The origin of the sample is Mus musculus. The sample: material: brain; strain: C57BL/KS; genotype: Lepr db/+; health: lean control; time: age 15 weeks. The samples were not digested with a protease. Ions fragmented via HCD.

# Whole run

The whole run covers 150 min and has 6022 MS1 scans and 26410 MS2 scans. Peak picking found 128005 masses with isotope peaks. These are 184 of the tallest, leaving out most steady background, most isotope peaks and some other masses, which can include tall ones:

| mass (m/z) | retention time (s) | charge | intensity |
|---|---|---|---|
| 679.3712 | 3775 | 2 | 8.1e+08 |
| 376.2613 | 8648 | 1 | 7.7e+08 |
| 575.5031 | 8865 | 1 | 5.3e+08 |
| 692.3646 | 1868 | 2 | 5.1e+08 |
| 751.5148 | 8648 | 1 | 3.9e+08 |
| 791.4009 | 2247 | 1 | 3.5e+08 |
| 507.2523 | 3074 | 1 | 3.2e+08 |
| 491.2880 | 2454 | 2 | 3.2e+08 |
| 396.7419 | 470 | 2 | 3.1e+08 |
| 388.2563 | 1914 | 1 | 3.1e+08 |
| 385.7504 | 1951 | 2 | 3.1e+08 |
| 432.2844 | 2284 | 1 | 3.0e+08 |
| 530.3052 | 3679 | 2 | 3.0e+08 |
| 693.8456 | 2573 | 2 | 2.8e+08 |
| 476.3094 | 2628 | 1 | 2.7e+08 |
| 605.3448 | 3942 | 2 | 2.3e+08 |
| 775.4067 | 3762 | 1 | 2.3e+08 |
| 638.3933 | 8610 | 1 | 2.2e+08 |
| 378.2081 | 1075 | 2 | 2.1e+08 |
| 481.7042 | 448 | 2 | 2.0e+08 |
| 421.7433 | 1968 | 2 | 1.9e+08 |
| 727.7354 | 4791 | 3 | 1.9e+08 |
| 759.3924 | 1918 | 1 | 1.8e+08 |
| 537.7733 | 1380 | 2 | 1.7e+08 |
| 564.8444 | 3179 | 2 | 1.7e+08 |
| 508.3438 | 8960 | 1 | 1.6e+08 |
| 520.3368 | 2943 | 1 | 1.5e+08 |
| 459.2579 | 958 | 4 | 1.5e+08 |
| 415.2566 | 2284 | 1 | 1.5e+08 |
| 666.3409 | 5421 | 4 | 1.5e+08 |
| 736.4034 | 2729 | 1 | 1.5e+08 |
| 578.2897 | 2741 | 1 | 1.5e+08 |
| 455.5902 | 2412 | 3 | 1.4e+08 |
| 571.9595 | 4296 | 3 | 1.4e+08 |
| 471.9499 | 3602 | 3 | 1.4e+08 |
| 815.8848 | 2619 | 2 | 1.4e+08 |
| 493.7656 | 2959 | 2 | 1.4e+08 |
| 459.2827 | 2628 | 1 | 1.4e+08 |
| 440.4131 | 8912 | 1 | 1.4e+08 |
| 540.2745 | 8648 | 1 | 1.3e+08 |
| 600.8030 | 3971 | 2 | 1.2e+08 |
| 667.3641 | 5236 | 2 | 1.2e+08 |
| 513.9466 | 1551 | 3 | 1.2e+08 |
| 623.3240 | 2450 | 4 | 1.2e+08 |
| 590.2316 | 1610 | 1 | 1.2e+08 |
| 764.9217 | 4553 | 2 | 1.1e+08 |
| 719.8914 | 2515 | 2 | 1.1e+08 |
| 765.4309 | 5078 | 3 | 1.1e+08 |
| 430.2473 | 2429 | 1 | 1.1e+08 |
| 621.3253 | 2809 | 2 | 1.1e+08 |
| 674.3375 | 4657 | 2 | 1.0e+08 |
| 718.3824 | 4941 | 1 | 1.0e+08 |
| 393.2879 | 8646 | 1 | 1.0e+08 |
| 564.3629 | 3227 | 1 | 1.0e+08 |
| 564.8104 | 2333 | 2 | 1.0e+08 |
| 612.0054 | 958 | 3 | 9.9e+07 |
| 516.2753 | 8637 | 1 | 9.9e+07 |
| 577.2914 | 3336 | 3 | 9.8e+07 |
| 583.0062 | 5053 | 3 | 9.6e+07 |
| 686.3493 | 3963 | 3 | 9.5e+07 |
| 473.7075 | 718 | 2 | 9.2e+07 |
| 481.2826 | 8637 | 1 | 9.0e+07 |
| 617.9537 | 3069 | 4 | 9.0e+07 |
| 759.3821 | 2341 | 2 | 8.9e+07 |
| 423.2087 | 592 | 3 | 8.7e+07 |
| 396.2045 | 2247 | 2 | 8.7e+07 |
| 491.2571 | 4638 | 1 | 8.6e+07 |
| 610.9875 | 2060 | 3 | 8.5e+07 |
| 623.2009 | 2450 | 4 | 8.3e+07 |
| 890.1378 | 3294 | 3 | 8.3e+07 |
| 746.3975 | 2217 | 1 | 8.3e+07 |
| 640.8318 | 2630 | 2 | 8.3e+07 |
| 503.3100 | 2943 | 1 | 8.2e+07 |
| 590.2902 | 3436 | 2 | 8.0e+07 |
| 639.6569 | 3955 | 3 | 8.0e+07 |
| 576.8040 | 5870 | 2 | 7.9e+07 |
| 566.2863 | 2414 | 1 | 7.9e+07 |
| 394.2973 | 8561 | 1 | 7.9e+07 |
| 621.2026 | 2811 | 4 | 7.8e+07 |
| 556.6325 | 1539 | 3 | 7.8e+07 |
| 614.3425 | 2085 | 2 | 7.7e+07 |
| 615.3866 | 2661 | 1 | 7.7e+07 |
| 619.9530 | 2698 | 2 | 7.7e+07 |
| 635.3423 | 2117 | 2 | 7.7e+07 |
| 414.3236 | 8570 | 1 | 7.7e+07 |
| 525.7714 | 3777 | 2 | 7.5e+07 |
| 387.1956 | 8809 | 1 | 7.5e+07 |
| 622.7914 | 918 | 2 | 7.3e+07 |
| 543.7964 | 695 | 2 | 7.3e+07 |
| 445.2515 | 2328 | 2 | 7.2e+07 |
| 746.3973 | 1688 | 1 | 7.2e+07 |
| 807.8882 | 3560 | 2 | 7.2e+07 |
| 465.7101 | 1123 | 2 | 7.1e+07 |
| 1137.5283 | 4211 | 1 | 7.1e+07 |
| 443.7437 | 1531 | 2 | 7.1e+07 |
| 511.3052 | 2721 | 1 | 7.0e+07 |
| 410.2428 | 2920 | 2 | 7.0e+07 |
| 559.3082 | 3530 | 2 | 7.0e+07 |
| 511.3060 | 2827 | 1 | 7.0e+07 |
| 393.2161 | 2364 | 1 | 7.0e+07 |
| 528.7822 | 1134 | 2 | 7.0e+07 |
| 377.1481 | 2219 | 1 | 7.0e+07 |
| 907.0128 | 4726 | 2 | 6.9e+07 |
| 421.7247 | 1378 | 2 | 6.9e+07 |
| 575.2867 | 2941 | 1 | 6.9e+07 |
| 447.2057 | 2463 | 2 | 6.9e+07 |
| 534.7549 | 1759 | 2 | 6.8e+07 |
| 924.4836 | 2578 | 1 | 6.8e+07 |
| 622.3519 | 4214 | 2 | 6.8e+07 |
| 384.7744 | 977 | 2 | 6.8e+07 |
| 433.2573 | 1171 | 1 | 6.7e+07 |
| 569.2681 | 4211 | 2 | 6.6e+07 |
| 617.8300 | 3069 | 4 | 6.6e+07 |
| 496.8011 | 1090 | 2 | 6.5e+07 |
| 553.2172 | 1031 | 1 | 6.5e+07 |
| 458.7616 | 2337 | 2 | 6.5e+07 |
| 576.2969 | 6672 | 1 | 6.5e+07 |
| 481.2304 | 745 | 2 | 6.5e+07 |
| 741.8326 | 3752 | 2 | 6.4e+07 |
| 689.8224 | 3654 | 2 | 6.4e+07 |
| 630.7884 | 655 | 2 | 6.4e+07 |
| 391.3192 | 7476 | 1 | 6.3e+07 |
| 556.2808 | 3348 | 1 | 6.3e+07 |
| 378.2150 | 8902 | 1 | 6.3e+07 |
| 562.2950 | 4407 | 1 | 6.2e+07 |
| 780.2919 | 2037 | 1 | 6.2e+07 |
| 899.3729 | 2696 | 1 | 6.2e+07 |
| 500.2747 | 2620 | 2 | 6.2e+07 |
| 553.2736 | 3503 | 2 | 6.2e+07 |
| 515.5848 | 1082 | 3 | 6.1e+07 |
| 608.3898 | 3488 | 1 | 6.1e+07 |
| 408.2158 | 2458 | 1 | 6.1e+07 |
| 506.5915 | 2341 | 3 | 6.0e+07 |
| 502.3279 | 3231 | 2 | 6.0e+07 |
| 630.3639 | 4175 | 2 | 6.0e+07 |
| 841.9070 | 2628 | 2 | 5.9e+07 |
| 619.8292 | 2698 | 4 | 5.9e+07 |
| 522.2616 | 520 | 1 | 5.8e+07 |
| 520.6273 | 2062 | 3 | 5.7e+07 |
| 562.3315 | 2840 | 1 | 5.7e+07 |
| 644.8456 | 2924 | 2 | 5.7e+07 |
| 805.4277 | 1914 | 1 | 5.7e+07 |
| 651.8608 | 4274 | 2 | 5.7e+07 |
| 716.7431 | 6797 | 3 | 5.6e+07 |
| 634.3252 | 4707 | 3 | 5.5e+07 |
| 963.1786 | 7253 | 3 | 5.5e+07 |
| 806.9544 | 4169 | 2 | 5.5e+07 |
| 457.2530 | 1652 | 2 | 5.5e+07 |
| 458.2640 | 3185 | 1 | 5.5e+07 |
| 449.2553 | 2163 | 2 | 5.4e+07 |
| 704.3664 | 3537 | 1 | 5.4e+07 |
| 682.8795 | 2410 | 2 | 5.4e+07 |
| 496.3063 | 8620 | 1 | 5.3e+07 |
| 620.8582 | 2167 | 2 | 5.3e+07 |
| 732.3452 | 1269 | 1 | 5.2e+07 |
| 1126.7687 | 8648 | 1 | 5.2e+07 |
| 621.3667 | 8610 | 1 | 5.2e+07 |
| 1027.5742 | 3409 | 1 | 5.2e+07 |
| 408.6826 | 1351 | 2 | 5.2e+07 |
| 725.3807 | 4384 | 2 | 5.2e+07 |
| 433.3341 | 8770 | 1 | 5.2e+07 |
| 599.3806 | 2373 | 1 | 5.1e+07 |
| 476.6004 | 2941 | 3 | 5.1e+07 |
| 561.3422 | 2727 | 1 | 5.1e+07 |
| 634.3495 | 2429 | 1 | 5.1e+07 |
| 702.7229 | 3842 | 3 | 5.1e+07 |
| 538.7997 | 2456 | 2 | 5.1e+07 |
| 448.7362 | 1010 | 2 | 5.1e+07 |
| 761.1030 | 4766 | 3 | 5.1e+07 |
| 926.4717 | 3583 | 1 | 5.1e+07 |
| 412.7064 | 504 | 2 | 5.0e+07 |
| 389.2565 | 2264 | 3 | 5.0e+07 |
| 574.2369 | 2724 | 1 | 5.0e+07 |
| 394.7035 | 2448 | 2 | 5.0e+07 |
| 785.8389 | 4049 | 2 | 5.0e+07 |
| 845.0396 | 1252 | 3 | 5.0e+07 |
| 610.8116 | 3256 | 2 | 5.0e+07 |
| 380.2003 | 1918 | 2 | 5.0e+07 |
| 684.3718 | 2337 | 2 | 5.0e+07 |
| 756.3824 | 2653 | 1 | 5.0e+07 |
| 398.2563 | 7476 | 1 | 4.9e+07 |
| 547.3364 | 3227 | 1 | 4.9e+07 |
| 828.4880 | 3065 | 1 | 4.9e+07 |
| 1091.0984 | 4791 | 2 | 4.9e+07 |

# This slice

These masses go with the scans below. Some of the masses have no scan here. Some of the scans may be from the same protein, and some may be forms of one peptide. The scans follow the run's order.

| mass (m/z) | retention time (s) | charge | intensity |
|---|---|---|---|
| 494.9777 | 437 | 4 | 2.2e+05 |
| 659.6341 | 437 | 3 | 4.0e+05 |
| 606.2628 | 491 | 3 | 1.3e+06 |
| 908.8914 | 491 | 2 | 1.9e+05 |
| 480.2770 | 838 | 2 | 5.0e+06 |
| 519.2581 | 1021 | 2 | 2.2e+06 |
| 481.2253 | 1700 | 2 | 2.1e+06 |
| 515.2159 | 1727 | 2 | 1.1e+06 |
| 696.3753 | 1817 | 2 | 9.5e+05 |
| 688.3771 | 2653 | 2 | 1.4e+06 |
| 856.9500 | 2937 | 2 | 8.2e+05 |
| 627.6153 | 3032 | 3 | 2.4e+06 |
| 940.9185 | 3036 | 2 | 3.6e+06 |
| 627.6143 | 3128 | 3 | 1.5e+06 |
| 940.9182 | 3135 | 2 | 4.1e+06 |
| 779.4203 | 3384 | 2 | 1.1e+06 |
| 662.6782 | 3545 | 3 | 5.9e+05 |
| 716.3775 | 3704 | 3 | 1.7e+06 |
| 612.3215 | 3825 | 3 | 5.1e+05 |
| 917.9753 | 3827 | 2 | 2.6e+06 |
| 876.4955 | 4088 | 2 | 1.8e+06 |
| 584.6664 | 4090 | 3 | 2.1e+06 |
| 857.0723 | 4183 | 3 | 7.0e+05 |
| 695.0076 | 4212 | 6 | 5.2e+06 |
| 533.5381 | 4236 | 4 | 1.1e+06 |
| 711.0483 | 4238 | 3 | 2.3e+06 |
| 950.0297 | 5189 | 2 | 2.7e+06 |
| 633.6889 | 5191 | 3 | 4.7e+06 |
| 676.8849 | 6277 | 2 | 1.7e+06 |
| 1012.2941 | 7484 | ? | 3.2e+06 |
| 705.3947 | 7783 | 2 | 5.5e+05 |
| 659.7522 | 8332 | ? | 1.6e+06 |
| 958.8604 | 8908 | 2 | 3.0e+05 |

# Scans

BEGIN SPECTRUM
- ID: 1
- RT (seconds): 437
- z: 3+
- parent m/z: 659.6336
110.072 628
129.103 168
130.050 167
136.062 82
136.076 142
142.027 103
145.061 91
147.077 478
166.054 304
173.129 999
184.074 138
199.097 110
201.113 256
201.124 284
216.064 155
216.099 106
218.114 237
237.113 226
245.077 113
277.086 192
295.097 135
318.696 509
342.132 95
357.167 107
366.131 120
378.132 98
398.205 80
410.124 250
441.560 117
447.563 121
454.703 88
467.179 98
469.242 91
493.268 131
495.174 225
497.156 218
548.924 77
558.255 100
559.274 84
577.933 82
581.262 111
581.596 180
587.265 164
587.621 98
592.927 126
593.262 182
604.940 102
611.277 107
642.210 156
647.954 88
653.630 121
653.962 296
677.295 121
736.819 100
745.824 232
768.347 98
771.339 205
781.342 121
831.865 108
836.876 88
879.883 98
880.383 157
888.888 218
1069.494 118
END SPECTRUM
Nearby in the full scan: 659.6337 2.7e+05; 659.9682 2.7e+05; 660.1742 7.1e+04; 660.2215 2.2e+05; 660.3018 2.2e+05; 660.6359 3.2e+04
Candidate peptides: {"SLNTAHTTENHGTGNHSAQ": "99%"}
Protein: Serine/threonine-protein phosphatase 2B catalytic subunit beta isoform (Ppp3cb, P48453)
Annotation: 147.077 (y_1), 218.114 (y_2), 771.339 (y_8), 454.703 (y_9(2+)), 677.295 (y_13(2+)), 745.824 (y_14(2+)), 781.342 (y_15(2+)), 831.865 (y_16(2+)), 888.888 (y_17(2+)), 592.927 (y_17(3+)), 201.124 (b_2), 1069.494 (b_10), 768.347 (b_15(2+)), 836.876 (b_16(2+)), 130.050 (y_1-NH3), 736.819 (y_14-H2O(2+)), 879.883 (y_17-H2O(2+)), 398.205 (b_4-H2O), 469.242 (b_5-H2O), 173.129 (a_2), 653.630 (parent-H2O(3+)), 653.962 (parent-NH3(3+)), 216.099 (NT internal), 110.072 (imm(H)), 593.262 (y_17(3+) isotope), 880.383 (y_17-H2O(2+) isotope)

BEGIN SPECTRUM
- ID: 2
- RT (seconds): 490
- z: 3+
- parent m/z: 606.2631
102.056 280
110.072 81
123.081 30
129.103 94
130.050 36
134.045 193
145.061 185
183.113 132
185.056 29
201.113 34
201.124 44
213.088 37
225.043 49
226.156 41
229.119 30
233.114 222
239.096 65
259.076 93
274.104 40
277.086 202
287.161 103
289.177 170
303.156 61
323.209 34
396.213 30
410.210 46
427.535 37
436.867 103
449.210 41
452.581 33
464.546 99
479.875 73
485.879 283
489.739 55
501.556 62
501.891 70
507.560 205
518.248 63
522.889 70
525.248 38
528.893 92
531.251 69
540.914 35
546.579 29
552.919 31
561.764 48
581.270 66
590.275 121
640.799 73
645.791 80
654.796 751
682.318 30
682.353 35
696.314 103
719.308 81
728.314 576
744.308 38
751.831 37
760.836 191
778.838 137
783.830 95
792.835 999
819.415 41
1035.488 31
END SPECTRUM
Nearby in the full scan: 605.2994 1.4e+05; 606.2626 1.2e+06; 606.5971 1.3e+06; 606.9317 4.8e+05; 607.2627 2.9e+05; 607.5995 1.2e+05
Candidate peptides: {"PPKGSSQHTDSGEM[+15.9949]EVD": "99%"}
Protein: Heat shock 70 kDa protein 4L (Hspa4l, P48722)
Annotation: 134.045 (y_1), 233.114 (y_2), 323.209 (b_3), 682.353 (b_7), 819.415 (b_8), 410.210 (b_8(2+)), 1035.488 (b_10), 518.248 (b_10(2+)), 561.764 (b_11(2+)), 590.275 (b_12(2+)), 654.796 (b_13(2+)), 728.314 (b_14(2+)), 792.835 (b_15(2+)), 581.270 (b_12-H2O(2+)), 645.791 (b_13-H2O(2+)), 719.308 (b_14-H2O(2+)), 783.830 (b_15-H2O(2+)), 145.061 (GS internal), 201.124 (EV-CO internal), 226.156 (PK internal), 229.119 (EV internal), 259.076 (EM[+15.9949]-H2O internal), 274.104 (SGE internal), 277.086 (EM[+15.9949] internal), 102.056 (imm(E)), 110.072 (imm(H))

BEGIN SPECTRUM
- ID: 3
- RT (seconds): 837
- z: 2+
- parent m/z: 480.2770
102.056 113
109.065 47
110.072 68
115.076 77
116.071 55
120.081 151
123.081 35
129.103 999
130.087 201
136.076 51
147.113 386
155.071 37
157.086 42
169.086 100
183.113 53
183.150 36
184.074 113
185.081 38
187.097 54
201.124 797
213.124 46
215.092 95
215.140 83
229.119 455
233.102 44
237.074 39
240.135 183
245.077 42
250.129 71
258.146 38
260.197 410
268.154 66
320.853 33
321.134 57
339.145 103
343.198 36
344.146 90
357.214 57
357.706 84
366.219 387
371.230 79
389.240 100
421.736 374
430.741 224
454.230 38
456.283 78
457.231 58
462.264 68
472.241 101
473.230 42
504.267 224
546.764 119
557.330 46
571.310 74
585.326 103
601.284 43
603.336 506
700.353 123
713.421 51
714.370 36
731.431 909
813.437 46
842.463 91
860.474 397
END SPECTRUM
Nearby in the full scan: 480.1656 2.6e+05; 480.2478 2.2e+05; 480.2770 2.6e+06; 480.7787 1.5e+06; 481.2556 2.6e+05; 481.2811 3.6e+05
Candidate peptides: not identified

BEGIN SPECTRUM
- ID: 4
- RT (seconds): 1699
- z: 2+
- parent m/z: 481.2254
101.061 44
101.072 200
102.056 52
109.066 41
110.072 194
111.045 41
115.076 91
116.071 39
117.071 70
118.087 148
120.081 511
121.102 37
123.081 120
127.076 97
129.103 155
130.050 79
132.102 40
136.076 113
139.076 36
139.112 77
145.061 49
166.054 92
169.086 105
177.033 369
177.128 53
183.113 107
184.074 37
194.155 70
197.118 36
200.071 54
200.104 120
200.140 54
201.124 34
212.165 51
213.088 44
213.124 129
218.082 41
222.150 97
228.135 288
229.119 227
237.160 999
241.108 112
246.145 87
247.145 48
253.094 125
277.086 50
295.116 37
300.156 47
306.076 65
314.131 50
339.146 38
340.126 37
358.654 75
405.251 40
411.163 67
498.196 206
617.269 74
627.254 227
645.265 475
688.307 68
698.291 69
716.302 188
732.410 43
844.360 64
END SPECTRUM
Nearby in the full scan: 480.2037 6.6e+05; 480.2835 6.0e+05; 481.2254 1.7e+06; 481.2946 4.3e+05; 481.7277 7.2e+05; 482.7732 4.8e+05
Candidate peptides: {"HDSASFAQV": "99%"}
Protein: RIKEN cDNA D430041D05 gene (D430041D05Rik, A0A2R8VKG2)
Annotation: 118.087 (y_1), 246.145 (y_2), 253.094 (b_2), 340.126 (b_3), 411.163 (b_4), 498.196 (b_5), 645.265 (b_6), 716.302 (b_7), 358.654 (b_7(2+)), 844.360 (b_8), 228.135 (y_2-H2O), 229.119 (y_2-NH3), 300.156 (y_3-NH3), 627.254 (b_6-H2O), 314.131 (b_6-H2O(2+)), 698.291 (b_7-H2O), 617.269 (a_6), 688.307 (a_7), 101.072 (imm(Q)), 110.072 (imm(H)), 120.081 (imm(F))

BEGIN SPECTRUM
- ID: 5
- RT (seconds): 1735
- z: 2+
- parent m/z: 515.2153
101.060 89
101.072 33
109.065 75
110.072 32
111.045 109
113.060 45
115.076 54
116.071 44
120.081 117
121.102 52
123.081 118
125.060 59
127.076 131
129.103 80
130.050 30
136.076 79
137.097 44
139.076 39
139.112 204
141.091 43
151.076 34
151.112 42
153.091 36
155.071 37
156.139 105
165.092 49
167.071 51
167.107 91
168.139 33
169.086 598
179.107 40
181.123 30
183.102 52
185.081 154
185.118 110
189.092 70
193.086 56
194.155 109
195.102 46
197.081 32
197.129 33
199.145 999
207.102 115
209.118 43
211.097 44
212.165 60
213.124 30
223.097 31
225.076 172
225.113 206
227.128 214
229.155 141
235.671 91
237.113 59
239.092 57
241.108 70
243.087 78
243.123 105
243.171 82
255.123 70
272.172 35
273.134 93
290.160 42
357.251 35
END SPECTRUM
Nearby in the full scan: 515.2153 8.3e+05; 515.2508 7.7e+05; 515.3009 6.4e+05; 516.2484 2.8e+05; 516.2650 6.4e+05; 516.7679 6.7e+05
Candidate peptides: unknown

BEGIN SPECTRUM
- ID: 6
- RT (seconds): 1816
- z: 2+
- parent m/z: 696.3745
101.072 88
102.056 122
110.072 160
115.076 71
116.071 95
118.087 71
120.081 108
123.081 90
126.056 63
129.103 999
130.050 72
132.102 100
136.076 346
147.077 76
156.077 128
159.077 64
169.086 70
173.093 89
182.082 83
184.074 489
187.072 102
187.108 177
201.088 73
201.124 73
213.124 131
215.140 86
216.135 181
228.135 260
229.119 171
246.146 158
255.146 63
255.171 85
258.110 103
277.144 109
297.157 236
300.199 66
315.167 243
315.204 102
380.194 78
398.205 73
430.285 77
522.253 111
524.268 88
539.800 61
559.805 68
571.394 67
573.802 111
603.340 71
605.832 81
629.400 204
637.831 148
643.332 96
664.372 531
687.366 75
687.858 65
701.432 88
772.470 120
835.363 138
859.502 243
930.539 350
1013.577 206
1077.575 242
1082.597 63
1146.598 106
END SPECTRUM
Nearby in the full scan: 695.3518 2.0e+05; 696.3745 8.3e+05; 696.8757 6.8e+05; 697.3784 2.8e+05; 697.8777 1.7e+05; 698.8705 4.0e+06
Candidate peptides: {"[+42.0106]-GSKM[+15.9949]ASATRVVQV": "99%"}
Protein: Alpha-ketoglutarate dehydrogenase component 4 (Kgd4, Q9CQX8)
Annotation: 118.087 (y_1), 246.146 (y_2), 701.432 (y_6), 772.470 (y_7), 859.502 (y_8), 930.539 (y_9), 1077.575 (y_10), 603.340 (y_11(2+)), 187.072 (b_2), 315.167 (b_3), 524.268 (b_10(2+)), 1146.598 (b_11), 573.802 (b_11(2+)), 637.831 (b_12(2+)), 228.135 (y_2-H2O), 229.119 (y_2-NH3), 1013.577 (y_10-CH4SO), 297.157 (b_3-H2O), 398.205 (b_4-CH4SO), 1082.597 (b_11-CH4SO), 159.077 (a_2), 664.372 (parent-CH4SO(2+)), 687.366 (parent-H2O(2+)), 687.858 (parent-NH3(2+)), 101.072 (imm(Q))

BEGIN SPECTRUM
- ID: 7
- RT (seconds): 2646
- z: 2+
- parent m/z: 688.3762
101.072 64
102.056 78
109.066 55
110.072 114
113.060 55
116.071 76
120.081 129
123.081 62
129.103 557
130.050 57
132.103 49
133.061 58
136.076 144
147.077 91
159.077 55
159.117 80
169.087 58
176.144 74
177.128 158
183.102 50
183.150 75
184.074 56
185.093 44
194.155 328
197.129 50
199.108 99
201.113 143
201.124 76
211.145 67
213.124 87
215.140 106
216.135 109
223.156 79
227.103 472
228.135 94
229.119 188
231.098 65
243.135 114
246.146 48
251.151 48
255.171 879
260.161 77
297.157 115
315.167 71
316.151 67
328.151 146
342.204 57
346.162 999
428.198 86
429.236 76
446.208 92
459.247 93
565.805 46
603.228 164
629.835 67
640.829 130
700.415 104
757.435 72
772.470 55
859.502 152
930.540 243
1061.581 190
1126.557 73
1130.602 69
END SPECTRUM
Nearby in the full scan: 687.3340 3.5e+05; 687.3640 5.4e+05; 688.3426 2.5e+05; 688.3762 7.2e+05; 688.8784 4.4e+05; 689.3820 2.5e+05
Compared with scan 6, this peptide measures about 16.00 Da lighter. The peaks in common include that scan's b_3, y_2, y_7, y_8 and y_9. Shifted by that mass, divided by the ion's charge: scan 6's b_11 to 1130.602, b_11(2+) to 565.805, b_12(2+) to 629.835, y_10 to 1061.581.
Candidate peptides: {"[+42.0106]-GSKMASATRVVQV": "99%"}
Protein: Alpha-ketoglutarate dehydrogenase component 4 (Kgd4, Q9CQX8)
Annotation: 246.146 (y_2), 772.470 (y_7), 859.502 (y_8), 930.540 (y_9), 1061.581 (y_10), 315.167 (b_3), 446.208 (b_4), 1130.602 (b_11), 565.805 (b_11(2+)), 629.835 (b_12(2+)), 228.135 (y_2-H2O), 229.119 (y_2-NH3), 297.157 (b_3-H2O), 428.198 (b_4-H2O), 159.077 (a_2), 101.072 (imm(Q))

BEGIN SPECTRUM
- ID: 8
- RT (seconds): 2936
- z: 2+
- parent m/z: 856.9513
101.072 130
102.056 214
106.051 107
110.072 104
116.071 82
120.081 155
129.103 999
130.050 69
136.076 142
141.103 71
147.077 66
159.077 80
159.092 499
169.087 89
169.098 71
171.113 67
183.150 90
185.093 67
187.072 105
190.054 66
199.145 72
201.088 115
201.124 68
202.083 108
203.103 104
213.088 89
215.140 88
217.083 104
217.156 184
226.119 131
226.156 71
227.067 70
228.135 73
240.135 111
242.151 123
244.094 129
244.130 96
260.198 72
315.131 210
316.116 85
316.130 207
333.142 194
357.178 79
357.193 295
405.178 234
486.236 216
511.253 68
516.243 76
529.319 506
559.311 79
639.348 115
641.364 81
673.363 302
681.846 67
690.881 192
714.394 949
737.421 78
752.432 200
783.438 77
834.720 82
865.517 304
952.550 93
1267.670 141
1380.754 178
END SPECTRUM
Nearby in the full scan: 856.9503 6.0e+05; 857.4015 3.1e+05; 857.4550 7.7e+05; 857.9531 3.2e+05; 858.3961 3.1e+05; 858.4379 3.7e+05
Candidate peptides: {"KPGEQVLLSNSNLQDA": "90%"}
Protein: Anamorsin (Ciapin1, Q8WTY4)
Annotation: 333.142 (y_3), 226.156 (b_2), 639.348 (b_6), 752.432 (b_7), 865.517 (b_8), 952.550 (b_9), 1267.670 (b_12), 1380.754 (b_13), 690.881 (b_13(2+)), 187.072 (y_2-H2O), 315.131 (y_3-H2O), 316.116 (y_3-NH3), 101.072 (imm(Q)), 102.056 (imm(E))

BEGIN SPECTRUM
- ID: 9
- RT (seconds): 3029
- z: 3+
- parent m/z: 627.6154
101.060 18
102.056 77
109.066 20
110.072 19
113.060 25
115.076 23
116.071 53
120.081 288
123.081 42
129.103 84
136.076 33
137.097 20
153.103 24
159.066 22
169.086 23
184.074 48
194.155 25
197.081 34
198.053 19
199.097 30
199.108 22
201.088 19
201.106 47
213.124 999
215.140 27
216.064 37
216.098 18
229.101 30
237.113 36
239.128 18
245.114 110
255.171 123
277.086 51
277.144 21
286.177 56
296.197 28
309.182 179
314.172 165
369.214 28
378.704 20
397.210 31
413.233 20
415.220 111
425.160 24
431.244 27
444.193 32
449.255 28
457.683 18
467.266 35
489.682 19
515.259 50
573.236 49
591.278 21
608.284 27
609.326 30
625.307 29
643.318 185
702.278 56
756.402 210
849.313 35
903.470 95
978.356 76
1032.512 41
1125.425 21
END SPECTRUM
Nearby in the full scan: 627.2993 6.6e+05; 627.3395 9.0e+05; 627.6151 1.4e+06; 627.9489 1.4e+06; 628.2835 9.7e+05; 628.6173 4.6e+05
Candidate peptides: {"PMSQEEM[+15.9949]EFIQRGGPE": "99%"}
Protein: Alpha-ketoglutarate dehydrogenase component 4 (Kgd4, Q9CQX8)
Annotation: 245.114 (y_2), 515.259 (y_5), 643.318 (y_6), 756.402 (y_7), 378.704 (y_7(2+)), 903.470 (y_8), 1032.512 (y_9), 229.101 (b_2), 444.193 (b_4), 573.236 (b_5), 702.278 (b_6), 849.313 (b_7), 978.356 (b_8), 1125.425 (b_9), 625.307 (y_6-H2O), 201.106 (a_2), 102.056 (imm(E)), 120.081 (imm(F))

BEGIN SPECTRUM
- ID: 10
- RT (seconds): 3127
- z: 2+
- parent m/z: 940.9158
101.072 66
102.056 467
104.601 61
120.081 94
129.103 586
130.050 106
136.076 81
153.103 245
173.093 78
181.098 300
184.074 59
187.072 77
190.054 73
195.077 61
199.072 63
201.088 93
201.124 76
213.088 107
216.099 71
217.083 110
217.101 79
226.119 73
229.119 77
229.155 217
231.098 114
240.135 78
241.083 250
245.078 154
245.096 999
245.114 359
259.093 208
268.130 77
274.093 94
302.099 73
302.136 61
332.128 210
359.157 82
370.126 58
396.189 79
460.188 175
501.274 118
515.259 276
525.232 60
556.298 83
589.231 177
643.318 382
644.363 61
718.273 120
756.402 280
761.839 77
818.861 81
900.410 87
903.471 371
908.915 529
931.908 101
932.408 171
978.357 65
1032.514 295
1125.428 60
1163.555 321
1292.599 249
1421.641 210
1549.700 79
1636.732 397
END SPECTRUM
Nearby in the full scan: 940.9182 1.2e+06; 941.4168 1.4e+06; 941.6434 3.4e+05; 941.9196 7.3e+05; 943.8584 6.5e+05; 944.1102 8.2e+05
The same neutral mass as scan 9, at another charge, but 2 min later. A modification may sit on another residue here, which would move the fragments between the two sites. The peaks in common include scan 9's b_8, b_9, y_2, y_5, y_6, y_7, y_8 and y_9.
Candidate peptides: {"PM[+15.9949]SQEEMEFIQRGGPE": "99%"}
Protein: Alpha-ketoglutarate dehydrogenase component 4 (Kgd4, Q9CQX8)
Annotation: 245.114 (y_2), 302.136 (y_3), 359.157 (y_4), 515.259 (y_5), 643.318 (y_6), 756.402 (y_7), 903.471 (y_8), 1032.514 (y_9), 1163.555 (y_10), 1292.599 (y_11), 1421.641 (y_12), 1549.700 (y_13), 245.096 (b_2), 332.128 (b_3), 460.188 (b_4), 589.231 (b_5), 718.273 (b_6), 978.357 (b_8), 1125.428 (b_9), 761.839 (b_12(2+)), 818.861 (b_14(2+)), 130.050 (y_1-H2O), 181.098 (b_2-CH4SO), 268.130 (b_3-CH4SO), 396.189 (b_4-CH4SO), 525.232 (b_5-CH4SO), 217.101 (a_2), 908.915 (parent-CH4SO(2+)), 931.908 (parent-H2O(2+)), 932.408 (parent-NH3(2+)), 216.099 (SQ internal), 231.098 (EE-CO internal), 241.083 (EE-H2O internal), 259.093 (EE internal), 101.072 (imm(Q)), 102.056 (imm(E)), 120.081 (imm(F))

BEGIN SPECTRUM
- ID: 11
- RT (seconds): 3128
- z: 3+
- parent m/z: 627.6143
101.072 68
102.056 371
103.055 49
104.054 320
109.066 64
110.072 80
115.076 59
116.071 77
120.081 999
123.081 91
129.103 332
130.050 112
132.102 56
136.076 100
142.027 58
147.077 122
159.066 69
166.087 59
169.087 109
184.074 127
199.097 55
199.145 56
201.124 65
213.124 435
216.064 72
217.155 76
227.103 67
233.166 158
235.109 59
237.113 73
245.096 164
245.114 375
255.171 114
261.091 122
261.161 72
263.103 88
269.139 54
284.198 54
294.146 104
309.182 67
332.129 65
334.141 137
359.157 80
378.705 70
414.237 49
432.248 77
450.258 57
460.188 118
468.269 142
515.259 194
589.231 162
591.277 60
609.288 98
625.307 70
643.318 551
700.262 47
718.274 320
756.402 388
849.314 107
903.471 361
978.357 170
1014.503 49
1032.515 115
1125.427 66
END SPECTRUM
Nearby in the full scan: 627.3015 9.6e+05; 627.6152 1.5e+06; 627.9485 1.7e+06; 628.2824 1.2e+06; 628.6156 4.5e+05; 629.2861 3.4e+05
The same precursor as scan 9, but 2 min later. A modification may sit on another residue here, which would move the fragments between the two sites. The peaks in common include that scan's b_9, y_2, y_5, y_6, y_7, y_7(2+), y_8 and y_9.
Candidate peptides: {"PM[+15.9949]SQEEMEFIQRGGPE": "99%"}
Protein: Alpha-ketoglutarate dehydrogenase component 4 (Kgd4, Q9CQX8)
Annotation: 245.114 (y_2), 359.157 (y_4), 515.259 (y_5), 643.318 (y_6), 756.402 (y_7), 378.705 (y_7(2+)), 903.471 (y_8), 1032.515 (y_9), 245.096 (b_2), 332.129 (b_3), 460.188 (b_4), 589.231 (b_5), 718.274 (b_6), 849.314 (b_7), 978.357 (b_8), 1125.427 (b_9), 130.050 (y_1-H2O), 227.103 (y_2-H2O), 625.307 (y_6-H2O), 1014.503 (y_9-H2O), 700.262 (b_6-H2O), 233.166 (FI-CO internal), 261.091 (EM internal), 261.161 (FI internal), 101.072 (imm(Q)), 102.056 (imm(E)), 104.054 (imm(M)), 120.081 (imm(F))

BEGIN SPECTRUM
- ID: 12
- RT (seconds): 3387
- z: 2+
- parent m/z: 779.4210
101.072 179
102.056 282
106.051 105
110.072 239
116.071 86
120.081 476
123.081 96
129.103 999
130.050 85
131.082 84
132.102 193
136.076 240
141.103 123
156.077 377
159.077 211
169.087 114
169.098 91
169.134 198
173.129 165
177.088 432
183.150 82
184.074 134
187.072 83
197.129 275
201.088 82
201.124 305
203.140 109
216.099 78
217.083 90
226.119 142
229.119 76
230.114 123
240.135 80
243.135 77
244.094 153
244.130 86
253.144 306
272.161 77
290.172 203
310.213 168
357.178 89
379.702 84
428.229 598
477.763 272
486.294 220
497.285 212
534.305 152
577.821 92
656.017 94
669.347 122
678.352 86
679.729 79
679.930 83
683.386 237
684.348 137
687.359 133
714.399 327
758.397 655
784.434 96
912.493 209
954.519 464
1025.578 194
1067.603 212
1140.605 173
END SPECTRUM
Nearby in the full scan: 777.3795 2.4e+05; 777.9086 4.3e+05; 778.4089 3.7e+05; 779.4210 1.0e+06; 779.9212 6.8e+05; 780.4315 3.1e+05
Candidate peptides: {"SRGPVSVTQLDQSAL": "99%"}
Protein: RIKEN cDNA D430041D05 gene (D430041D05Rik, A0A2R8VKG2)
Annotation: 132.102 (y_1), 203.140 (y_2), 290.172 (y_3), 497.285 (b_5), 683.386 (b_7), 784.434 (b_8), 912.493 (b_9), 1025.578 (b_10), 1140.605 (b_11), 678.352 (b_13(2+)), 272.161 (y_3-H2O), 669.347 (b_13-H2O(2+)), 101.072 (imm(Q))

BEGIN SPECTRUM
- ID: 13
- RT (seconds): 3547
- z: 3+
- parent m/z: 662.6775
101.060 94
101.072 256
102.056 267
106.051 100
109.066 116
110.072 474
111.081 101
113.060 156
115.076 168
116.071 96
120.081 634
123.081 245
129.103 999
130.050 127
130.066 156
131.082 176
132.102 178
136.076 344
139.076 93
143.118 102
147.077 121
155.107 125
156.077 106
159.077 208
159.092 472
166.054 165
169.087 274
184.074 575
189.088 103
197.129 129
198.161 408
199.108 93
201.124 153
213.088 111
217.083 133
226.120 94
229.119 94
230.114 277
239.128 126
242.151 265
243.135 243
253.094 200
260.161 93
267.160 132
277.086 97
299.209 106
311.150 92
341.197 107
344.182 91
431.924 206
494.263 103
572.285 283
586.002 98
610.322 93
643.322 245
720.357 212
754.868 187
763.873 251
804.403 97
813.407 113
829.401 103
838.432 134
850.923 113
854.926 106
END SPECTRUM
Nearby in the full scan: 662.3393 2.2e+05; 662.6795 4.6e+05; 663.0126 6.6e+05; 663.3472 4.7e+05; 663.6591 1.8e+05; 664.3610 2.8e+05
Candidate peptides: {"HDSASFAQVSRGPVSVTQL": "90%"}
Protein: RIKEN cDNA D430041D05 gene (D430041D05Rik, A0A2R8VKG2)
Annotation: 132.102 (y_1), 260.161 (y_2), 253.094 (b_2), 720.357 (b_14(2+)), 763.873 (b_15(2+)), 813.407 (b_16(2+)), 242.151 (y_2-H2O), 243.135 (y_2-NH3), 344.182 (y_3-NH3), 754.868 (b_15-H2O(2+)), 804.403 (b_16-H2O(2+)), 854.926 (b_17-H2O(2+)), 101.072 (imm(Q)), 110.072 (imm(H)), 120.081 (imm(F))

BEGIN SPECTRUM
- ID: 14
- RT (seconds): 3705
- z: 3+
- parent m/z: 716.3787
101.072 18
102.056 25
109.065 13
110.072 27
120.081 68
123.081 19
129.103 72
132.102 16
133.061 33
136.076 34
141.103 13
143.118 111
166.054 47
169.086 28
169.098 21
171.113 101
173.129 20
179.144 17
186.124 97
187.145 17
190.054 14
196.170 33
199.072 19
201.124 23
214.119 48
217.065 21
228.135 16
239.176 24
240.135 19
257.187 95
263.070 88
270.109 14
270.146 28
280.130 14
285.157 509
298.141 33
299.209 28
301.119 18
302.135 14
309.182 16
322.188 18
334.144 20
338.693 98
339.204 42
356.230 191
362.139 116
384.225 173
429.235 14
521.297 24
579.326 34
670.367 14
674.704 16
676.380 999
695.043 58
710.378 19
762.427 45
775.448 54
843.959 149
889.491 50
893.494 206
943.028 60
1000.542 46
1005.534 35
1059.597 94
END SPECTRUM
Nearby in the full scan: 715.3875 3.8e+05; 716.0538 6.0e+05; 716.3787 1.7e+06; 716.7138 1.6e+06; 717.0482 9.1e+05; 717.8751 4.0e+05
Candidate peptides: {"M[+15.9949]DVVYALKRQGRTLYGFGG": "90%"}
Protein: Histone H4 (H4c1, P62806)
Annotation: 133.061 (y_2), 280.130 (y_3), 670.367 (y_12(2+)), 762.427 (y_14(2+)), 843.959 (y_15(2+)), 893.494 (y_16(2+)), 943.028 (y_17(2+)), 1000.542 (y_18(2+)), 263.070 (b_2), 362.139 (b_3), 199.072 (b_2-CH4SO), 298.141 (b_3-CH4SO), 334.144 (a_3), 695.043 (parent-CH4SO(3+)), 710.378 (parent-H2O(3+)), 101.072 (imm(Q)), 120.081 (imm(F)), 136.076 (imm(Y))

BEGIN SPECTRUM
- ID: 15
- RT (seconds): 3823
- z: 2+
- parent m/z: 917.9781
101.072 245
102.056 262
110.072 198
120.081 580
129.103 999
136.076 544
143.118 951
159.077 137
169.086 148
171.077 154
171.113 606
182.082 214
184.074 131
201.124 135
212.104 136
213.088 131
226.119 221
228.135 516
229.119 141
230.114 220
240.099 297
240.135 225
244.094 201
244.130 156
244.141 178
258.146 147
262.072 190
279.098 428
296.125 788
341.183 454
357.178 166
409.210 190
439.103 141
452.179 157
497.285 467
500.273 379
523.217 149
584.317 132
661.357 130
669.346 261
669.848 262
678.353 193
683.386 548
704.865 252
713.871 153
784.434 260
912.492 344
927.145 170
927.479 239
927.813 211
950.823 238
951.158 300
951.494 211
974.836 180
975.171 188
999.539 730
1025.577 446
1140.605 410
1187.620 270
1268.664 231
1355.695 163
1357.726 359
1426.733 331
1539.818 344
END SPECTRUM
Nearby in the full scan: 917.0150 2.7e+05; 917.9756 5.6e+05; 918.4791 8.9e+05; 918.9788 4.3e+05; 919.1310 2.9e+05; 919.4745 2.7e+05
Against scan 12, the neutral mass is about 277.11 Da heavier. Recurring here: that scan's b_5, b_7, b_8, b_9, b_10, b_11 and b_13(2+). Shifted by that mass: that scan's y_1 to 409.210 (y_3 here).
Candidate peptides: {"SRGPVSVTQLDQSALNY": "99%"}
Protein: RIKEN cDNA D430041D05 gene (D430041D05Rik, A0A2R8VKG2)
Annotation: 182.082 (y_1), 296.125 (y_2), 409.210 (y_3), 244.141 (b_2), 497.285 (b_5), 584.317 (b_6), 683.386 (b_7), 784.434 (b_8), 912.492 (b_9), 1025.577 (b_10), 1140.605 (b_11), 1268.664 (b_12), 1355.695 (b_13), 678.353 (b_13(2+)), 1426.733 (b_14), 713.871 (b_14(2+)), 1539.818 (b_15), 279.098 (y_2-NH3), 669.346 (b_13-H2O(2+)), 704.865 (b_14-H2O(2+)), 341.183 (GPVS internal), 357.178 (QLD internal), 101.072 (imm(Q)), 136.076 (imm(Y)), 669.848 (b_13-H2O(2+) isotope)

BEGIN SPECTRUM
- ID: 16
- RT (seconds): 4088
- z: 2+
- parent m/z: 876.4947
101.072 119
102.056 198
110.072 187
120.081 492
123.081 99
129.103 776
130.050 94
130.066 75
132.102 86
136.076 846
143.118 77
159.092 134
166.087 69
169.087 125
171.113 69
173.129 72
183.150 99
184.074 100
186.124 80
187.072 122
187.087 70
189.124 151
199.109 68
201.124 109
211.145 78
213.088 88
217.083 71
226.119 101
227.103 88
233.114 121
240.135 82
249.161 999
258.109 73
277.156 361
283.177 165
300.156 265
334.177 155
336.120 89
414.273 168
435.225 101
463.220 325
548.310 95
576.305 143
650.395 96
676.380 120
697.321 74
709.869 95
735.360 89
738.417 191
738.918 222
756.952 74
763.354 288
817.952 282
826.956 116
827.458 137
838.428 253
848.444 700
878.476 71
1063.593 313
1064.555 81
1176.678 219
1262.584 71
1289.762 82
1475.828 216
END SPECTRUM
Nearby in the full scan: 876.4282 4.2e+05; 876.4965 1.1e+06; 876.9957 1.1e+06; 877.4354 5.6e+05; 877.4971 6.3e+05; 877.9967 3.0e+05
Candidate peptides: {"YIGEIIGKRGIVGYDV": "99%"}
Protein: ATP synthase F(0) complex subunit g, mitochondrial (Atp5mg, Q9CPQ8)
Annotation: 233.114 (y_2), 878.476 (y_8), 1063.593 (y_10), 1176.678 (y_11), 1289.762 (y_12), 1475.828 (y_14), 738.417 (y_14(2+)), 277.156 (b_2), 334.177 (b_3), 463.220 (b_4), 576.305 (b_5), 650.395 (b_12(2+)), 817.952 (b_15(2+)), 249.161 (a_2), 435.225 (a_4), 548.310 (a_5), 300.156 (IGE internal), 336.120 (GYD internal), 102.056 (imm(E)), 136.076 (imm(Y)), 738.918 (y_14(2+) isotope)

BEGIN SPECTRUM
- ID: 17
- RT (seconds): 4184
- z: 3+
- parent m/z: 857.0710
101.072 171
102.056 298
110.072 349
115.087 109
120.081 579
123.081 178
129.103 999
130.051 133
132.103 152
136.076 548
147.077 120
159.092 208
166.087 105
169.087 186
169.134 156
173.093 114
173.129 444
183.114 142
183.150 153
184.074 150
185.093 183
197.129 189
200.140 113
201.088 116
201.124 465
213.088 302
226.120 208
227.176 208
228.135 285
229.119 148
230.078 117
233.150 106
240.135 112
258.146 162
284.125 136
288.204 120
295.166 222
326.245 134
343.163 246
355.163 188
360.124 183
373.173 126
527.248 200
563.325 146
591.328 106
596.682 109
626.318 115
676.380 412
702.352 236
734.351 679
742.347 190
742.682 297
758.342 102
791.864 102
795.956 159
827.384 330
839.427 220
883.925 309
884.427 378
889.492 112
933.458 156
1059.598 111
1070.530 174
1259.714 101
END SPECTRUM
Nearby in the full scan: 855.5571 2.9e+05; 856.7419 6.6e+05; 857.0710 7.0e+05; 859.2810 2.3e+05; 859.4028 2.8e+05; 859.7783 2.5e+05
Candidate peptides: unidentified

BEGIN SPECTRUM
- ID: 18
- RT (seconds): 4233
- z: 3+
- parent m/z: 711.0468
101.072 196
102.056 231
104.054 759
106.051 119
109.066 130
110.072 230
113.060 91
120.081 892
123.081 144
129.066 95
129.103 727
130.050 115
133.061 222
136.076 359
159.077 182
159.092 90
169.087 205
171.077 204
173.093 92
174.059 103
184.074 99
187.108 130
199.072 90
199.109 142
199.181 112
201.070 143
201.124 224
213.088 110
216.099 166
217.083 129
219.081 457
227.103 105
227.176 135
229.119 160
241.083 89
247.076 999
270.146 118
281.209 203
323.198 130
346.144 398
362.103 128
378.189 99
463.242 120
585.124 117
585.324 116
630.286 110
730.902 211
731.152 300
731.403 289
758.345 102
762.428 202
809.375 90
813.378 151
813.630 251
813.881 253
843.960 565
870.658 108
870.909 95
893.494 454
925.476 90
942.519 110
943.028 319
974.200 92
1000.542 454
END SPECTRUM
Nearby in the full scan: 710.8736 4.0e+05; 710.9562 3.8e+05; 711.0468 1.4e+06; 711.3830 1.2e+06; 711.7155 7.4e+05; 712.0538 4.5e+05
Compared with scan 14, the neutral mass is about 16.00 Da lighter. Shared peaks include that scan's y_2, y_14(2+), y_15(2+), y_16(2+), y_17(2+) and y_18(2+). Shifted by that mass: scan 14's b_2 to 247.076, b_3 to 346.144.
Candidate peptides: {"MDVVYALKRQGRTLYGFGG": "90%"}
Protein: Histone H4 (H4c1, P62806)
Annotation: 133.061 (y_2), 762.428 (y_14(2+)), 843.960 (y_15(2+)), 893.494 (y_16(2+)), 943.028 (y_17(2+)), 1000.542 (y_18(2+)), 247.076 (b_2), 346.144 (b_3), 219.081 (a_2), 101.072 (imm(Q)), 104.054 (imm(M)), 120.081 (imm(F)), 136.076 (imm(Y))

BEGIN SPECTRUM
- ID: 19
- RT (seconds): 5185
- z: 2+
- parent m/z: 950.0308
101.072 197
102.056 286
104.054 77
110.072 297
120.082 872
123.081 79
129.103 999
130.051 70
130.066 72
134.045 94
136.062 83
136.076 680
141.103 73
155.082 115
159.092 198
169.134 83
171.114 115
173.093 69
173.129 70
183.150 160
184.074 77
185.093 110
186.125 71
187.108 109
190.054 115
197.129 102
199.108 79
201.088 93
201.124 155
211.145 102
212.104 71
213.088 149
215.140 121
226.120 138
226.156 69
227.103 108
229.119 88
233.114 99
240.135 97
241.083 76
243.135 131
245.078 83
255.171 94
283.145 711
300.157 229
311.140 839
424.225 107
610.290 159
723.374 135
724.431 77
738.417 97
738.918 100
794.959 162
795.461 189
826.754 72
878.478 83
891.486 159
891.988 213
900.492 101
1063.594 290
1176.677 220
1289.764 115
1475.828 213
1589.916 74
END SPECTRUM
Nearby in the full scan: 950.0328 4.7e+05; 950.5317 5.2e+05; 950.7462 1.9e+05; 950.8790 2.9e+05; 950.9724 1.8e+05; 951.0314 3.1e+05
Compared with scan 16, this peptide measures about 147.07 Da heavier. The peaks in common include scan 16's y_2, y_8, y_10, y_11, y_12, y_14 and y_14(2+). Moved by the same mass, divided by the ion's charge: scan 16's b_2 to 424.225 (b_3 here), b_4 to 610.290 (b_5 here), b_5 to 723.374 (b_6 here), b_15(2+) to 891.486 (b_16(2+) here).
Candidate peptides: {"FYIGEIIGKRGIVGYDV": "99%"}
Protein: ATP synthase F(0) complex subunit g, mitochondrial (Atp5mg, Q9CPQ8)
Annotation: 233.114 (y_2), 878.478 (y_8), 1063.594 (y_10), 1176.677 (y_11), 1289.764 (y_12), 1475.828 (y_14), 738.417 (y_14(2+)), 794.959 (y_15(2+)), 311.140 (b_2), 424.225 (b_3), 610.290 (b_5), 723.374 (b_6), 891.486 (b_16(2+)), 283.145 (a_2), 171.114 (IG internal), 186.125 (GK internal), 215.140 (EI-CO internal), 243.135 (EI internal), 300.157 (IGE internal), 102.056 (imm(E)), 120.082 (imm(F)), 136.076 (imm(Y)), 738.918 (y_14(2+) isotope), 795.461 (y_15(2+) isotope), 891.988 (b_16(2+) isotope)

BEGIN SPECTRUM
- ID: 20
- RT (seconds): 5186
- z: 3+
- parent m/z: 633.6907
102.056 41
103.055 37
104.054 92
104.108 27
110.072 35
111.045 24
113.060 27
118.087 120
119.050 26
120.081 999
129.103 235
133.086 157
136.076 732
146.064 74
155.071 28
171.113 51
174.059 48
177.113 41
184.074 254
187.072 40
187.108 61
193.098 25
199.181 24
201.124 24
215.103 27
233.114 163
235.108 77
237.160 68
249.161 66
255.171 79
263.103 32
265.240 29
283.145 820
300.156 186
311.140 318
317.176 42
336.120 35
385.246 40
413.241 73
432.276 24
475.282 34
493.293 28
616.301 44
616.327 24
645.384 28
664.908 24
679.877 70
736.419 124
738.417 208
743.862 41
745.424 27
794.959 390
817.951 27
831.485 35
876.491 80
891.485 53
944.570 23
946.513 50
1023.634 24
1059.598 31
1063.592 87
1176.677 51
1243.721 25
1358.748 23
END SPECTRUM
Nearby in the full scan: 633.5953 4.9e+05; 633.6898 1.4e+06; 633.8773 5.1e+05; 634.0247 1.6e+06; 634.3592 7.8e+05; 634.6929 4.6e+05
Same neutral mass as scan 19, at another charge and at about the same time. Shared peaks include scan 19's b_2, b_16(2+), y_2, y_10, y_11, y_14(2+) and y_15(2+).
Candidate peptides: {"FYIGEIIGKRGIVGYDV": "99%"}
Protein: ATP synthase F(0) complex subunit g, mitochondrial (Atp5mg, Q9CPQ8)
Annotation: 118.087 (y_1), 233.114 (y_2), 1063.592 (y_10), 1176.677 (y_11), 645.384 (y_12(2+)), 738.417 (y_14(2+)), 794.959 (y_15(2+)), 876.491 (y_16(2+)), 311.140 (b_2), 891.485 (b_16(2+)), 215.103 (y_2-H2O), 283.145 (a_2), 171.113 (IG internal), 187.072 (GE internal), 300.156 (IGE internal), 336.120 (GYD internal), 413.241 (IGEI internal), 102.056 (imm(E)), 120.081 (imm(F)), 136.076 (imm(Y))

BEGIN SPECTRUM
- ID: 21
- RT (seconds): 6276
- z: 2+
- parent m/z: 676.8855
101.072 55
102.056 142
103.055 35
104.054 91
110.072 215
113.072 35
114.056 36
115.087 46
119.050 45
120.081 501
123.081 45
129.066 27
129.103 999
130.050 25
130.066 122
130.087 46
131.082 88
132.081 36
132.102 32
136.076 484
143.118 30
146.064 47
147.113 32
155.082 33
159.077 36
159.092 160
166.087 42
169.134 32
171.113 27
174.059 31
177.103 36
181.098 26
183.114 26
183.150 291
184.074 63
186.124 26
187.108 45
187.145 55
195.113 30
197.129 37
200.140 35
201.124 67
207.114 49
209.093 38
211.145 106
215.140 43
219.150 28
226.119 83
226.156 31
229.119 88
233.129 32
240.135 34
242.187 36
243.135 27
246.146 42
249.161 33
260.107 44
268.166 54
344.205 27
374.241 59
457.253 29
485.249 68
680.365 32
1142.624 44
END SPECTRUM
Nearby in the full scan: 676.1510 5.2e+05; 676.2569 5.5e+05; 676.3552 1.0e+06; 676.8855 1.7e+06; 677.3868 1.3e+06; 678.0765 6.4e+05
Candidate peptides: {"PLGPSLDWLKNL": "99%"}
Protein: NADH dehydrogenase [ubiquinone] 1 alpha subcomplex subunit 3 (Ndufa3, Q9CQ91)
Annotation: 132.102 (y_1), 246.146 (y_2), 374.241 (y_3), 1142.624 (y_10), 211.145 (b_2), 268.166 (b_3), 680.365 (b_7), 229.119 (y_2-NH3), 183.150 (a_2), 159.092 (imm(W))

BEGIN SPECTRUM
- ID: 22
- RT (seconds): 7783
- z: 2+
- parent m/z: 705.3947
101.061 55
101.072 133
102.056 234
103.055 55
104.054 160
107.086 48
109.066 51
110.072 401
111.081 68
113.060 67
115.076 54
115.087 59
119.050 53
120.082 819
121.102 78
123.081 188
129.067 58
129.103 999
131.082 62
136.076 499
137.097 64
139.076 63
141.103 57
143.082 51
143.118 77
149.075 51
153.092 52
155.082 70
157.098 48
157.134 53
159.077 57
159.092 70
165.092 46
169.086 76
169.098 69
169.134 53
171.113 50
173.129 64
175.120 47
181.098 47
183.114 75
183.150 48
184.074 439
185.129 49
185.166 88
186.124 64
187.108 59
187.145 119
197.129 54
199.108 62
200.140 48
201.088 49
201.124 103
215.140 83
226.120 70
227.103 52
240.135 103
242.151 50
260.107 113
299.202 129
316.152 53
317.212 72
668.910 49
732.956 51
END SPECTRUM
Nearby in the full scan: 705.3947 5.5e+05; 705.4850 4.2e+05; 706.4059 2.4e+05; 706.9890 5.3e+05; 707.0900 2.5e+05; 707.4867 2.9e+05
Candidate peptides: no reliable match

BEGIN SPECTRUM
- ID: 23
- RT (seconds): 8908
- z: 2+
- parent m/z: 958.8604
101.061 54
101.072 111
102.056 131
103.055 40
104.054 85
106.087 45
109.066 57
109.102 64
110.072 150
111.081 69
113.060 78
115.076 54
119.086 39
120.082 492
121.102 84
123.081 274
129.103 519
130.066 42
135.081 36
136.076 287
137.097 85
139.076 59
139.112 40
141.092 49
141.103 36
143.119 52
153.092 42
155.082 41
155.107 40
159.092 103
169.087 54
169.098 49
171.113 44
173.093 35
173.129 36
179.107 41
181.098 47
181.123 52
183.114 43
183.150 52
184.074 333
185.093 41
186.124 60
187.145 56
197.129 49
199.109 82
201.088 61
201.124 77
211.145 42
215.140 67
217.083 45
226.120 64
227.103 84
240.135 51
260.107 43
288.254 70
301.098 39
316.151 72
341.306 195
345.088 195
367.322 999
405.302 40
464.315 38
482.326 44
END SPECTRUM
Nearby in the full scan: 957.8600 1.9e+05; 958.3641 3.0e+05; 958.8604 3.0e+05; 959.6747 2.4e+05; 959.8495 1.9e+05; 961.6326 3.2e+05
Candidate peptides: no peptide assigned

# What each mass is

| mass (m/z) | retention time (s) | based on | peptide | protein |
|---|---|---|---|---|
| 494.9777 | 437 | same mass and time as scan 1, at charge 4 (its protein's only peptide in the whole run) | SLNTAHTTENHGTGNHSAQ | Ppp3cb (rests on one peptide) |
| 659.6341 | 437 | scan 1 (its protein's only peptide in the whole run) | SLNTAHTTENHGTGNHSAQ | Ppp3cb (rests on one peptide) |
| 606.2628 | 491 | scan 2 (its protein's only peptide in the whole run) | PPKGSSQHTDSGEM[+15.9949]EVD | Hspa4l (rests on one peptide) |
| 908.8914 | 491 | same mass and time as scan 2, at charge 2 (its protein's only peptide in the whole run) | PPKGSSQHTDSGEM[+15.9949]EVD | Hspa4l (rests on one peptide) |
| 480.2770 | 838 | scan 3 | unknown | - |
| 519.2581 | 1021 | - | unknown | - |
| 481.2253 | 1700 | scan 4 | HDSASFAQV | RIKEN cDNA D430041D05 gene (A0A2R8VKG2) |
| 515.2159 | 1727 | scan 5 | unknown | - |
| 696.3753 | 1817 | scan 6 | [+42.0106]-GSKM[+15.9949]ASATRVVQV | Kgd4 |
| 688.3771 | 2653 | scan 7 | [+42.0106]-GSKMASATRVVQV | Kgd4 |
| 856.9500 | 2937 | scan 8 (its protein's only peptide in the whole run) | KPGEQVLLSNSNLQDA | Ciapin1 (rests on one peptide) |
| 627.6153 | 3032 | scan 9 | PMSQEEM[+15.9949]EFIQRGGPE | Kgd4 |
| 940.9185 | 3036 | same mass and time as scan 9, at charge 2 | PMSQEEM[+15.9949]EFIQRGGPE | Kgd4 |
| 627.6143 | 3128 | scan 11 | PM[+15.9949]SQEEMEFIQRGGPE | Kgd4 |
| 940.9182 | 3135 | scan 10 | PM[+15.9949]SQEEMEFIQRGGPE | Kgd4 |
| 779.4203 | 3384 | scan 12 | SRGPVSVTQLDQSAL | RIKEN cDNA D430041D05 gene (A0A2R8VKG2) |
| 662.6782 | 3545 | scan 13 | HDSASFAQVSRGPVSVTQL | RIKEN cDNA D430041D05 gene (A0A2R8VKG2) |
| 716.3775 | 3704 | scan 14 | M[+15.9949]DVVYALKRQGRTLYGFGG | H4c1 |
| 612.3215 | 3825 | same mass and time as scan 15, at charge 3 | SRGPVSVTQLDQSALNY | RIKEN cDNA D430041D05 gene (A0A2R8VKG2) |
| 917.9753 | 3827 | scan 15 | SRGPVSVTQLDQSALNY | RIKEN cDNA D430041D05 gene (A0A2R8VKG2) |
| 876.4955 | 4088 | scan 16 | YIGEIIGKRGIVGYDV | Atp5mg |
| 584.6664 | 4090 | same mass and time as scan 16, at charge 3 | YIGEIIGKRGIVGYDV | Atp5mg |
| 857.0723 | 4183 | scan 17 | unknown | - |
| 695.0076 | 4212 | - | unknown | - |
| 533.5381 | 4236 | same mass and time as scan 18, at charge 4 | MDVVYALKRQGRTLYGFGG | H4c1 |
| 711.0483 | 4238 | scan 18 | MDVVYALKRQGRTLYGFGG | H4c1 |
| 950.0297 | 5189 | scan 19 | FYIGEIIGKRGIVGYDV | Atp5mg |
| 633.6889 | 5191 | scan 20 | FYIGEIIGKRGIVGYDV | Atp5mg |
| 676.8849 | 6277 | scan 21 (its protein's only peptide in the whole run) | PLGPSLDWLKNL | Ndufa3 (rests on one peptide) |
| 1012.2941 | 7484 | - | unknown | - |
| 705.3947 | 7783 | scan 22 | unknown | - |
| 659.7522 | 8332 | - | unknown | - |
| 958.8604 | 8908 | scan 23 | unknown | - |

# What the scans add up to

- Scans 4, 12, 13 and 15: 4 peptides of RIKEN cDNA D430041D05 gene (D430041D05Rik, A0A2R8VKG2). These scans cover residues 1929-1954 of its 2099 residues.
- Scans 6, 7, 9, 10 and 11: 2 peptides of Alpha-ketoglutarate dehydrogenase component 4 (Kgd4, Q9CQX8). These scans cover residues 2-14 and 87-102 of its 102 residues.
- Scans 16, 19 and 20: 2 peptides of ATP synthase F(0) complex subunit g, mitochondrial (Atp5mg, Q9CPQ8). These scans cover residues 87-103 of its 103 residues.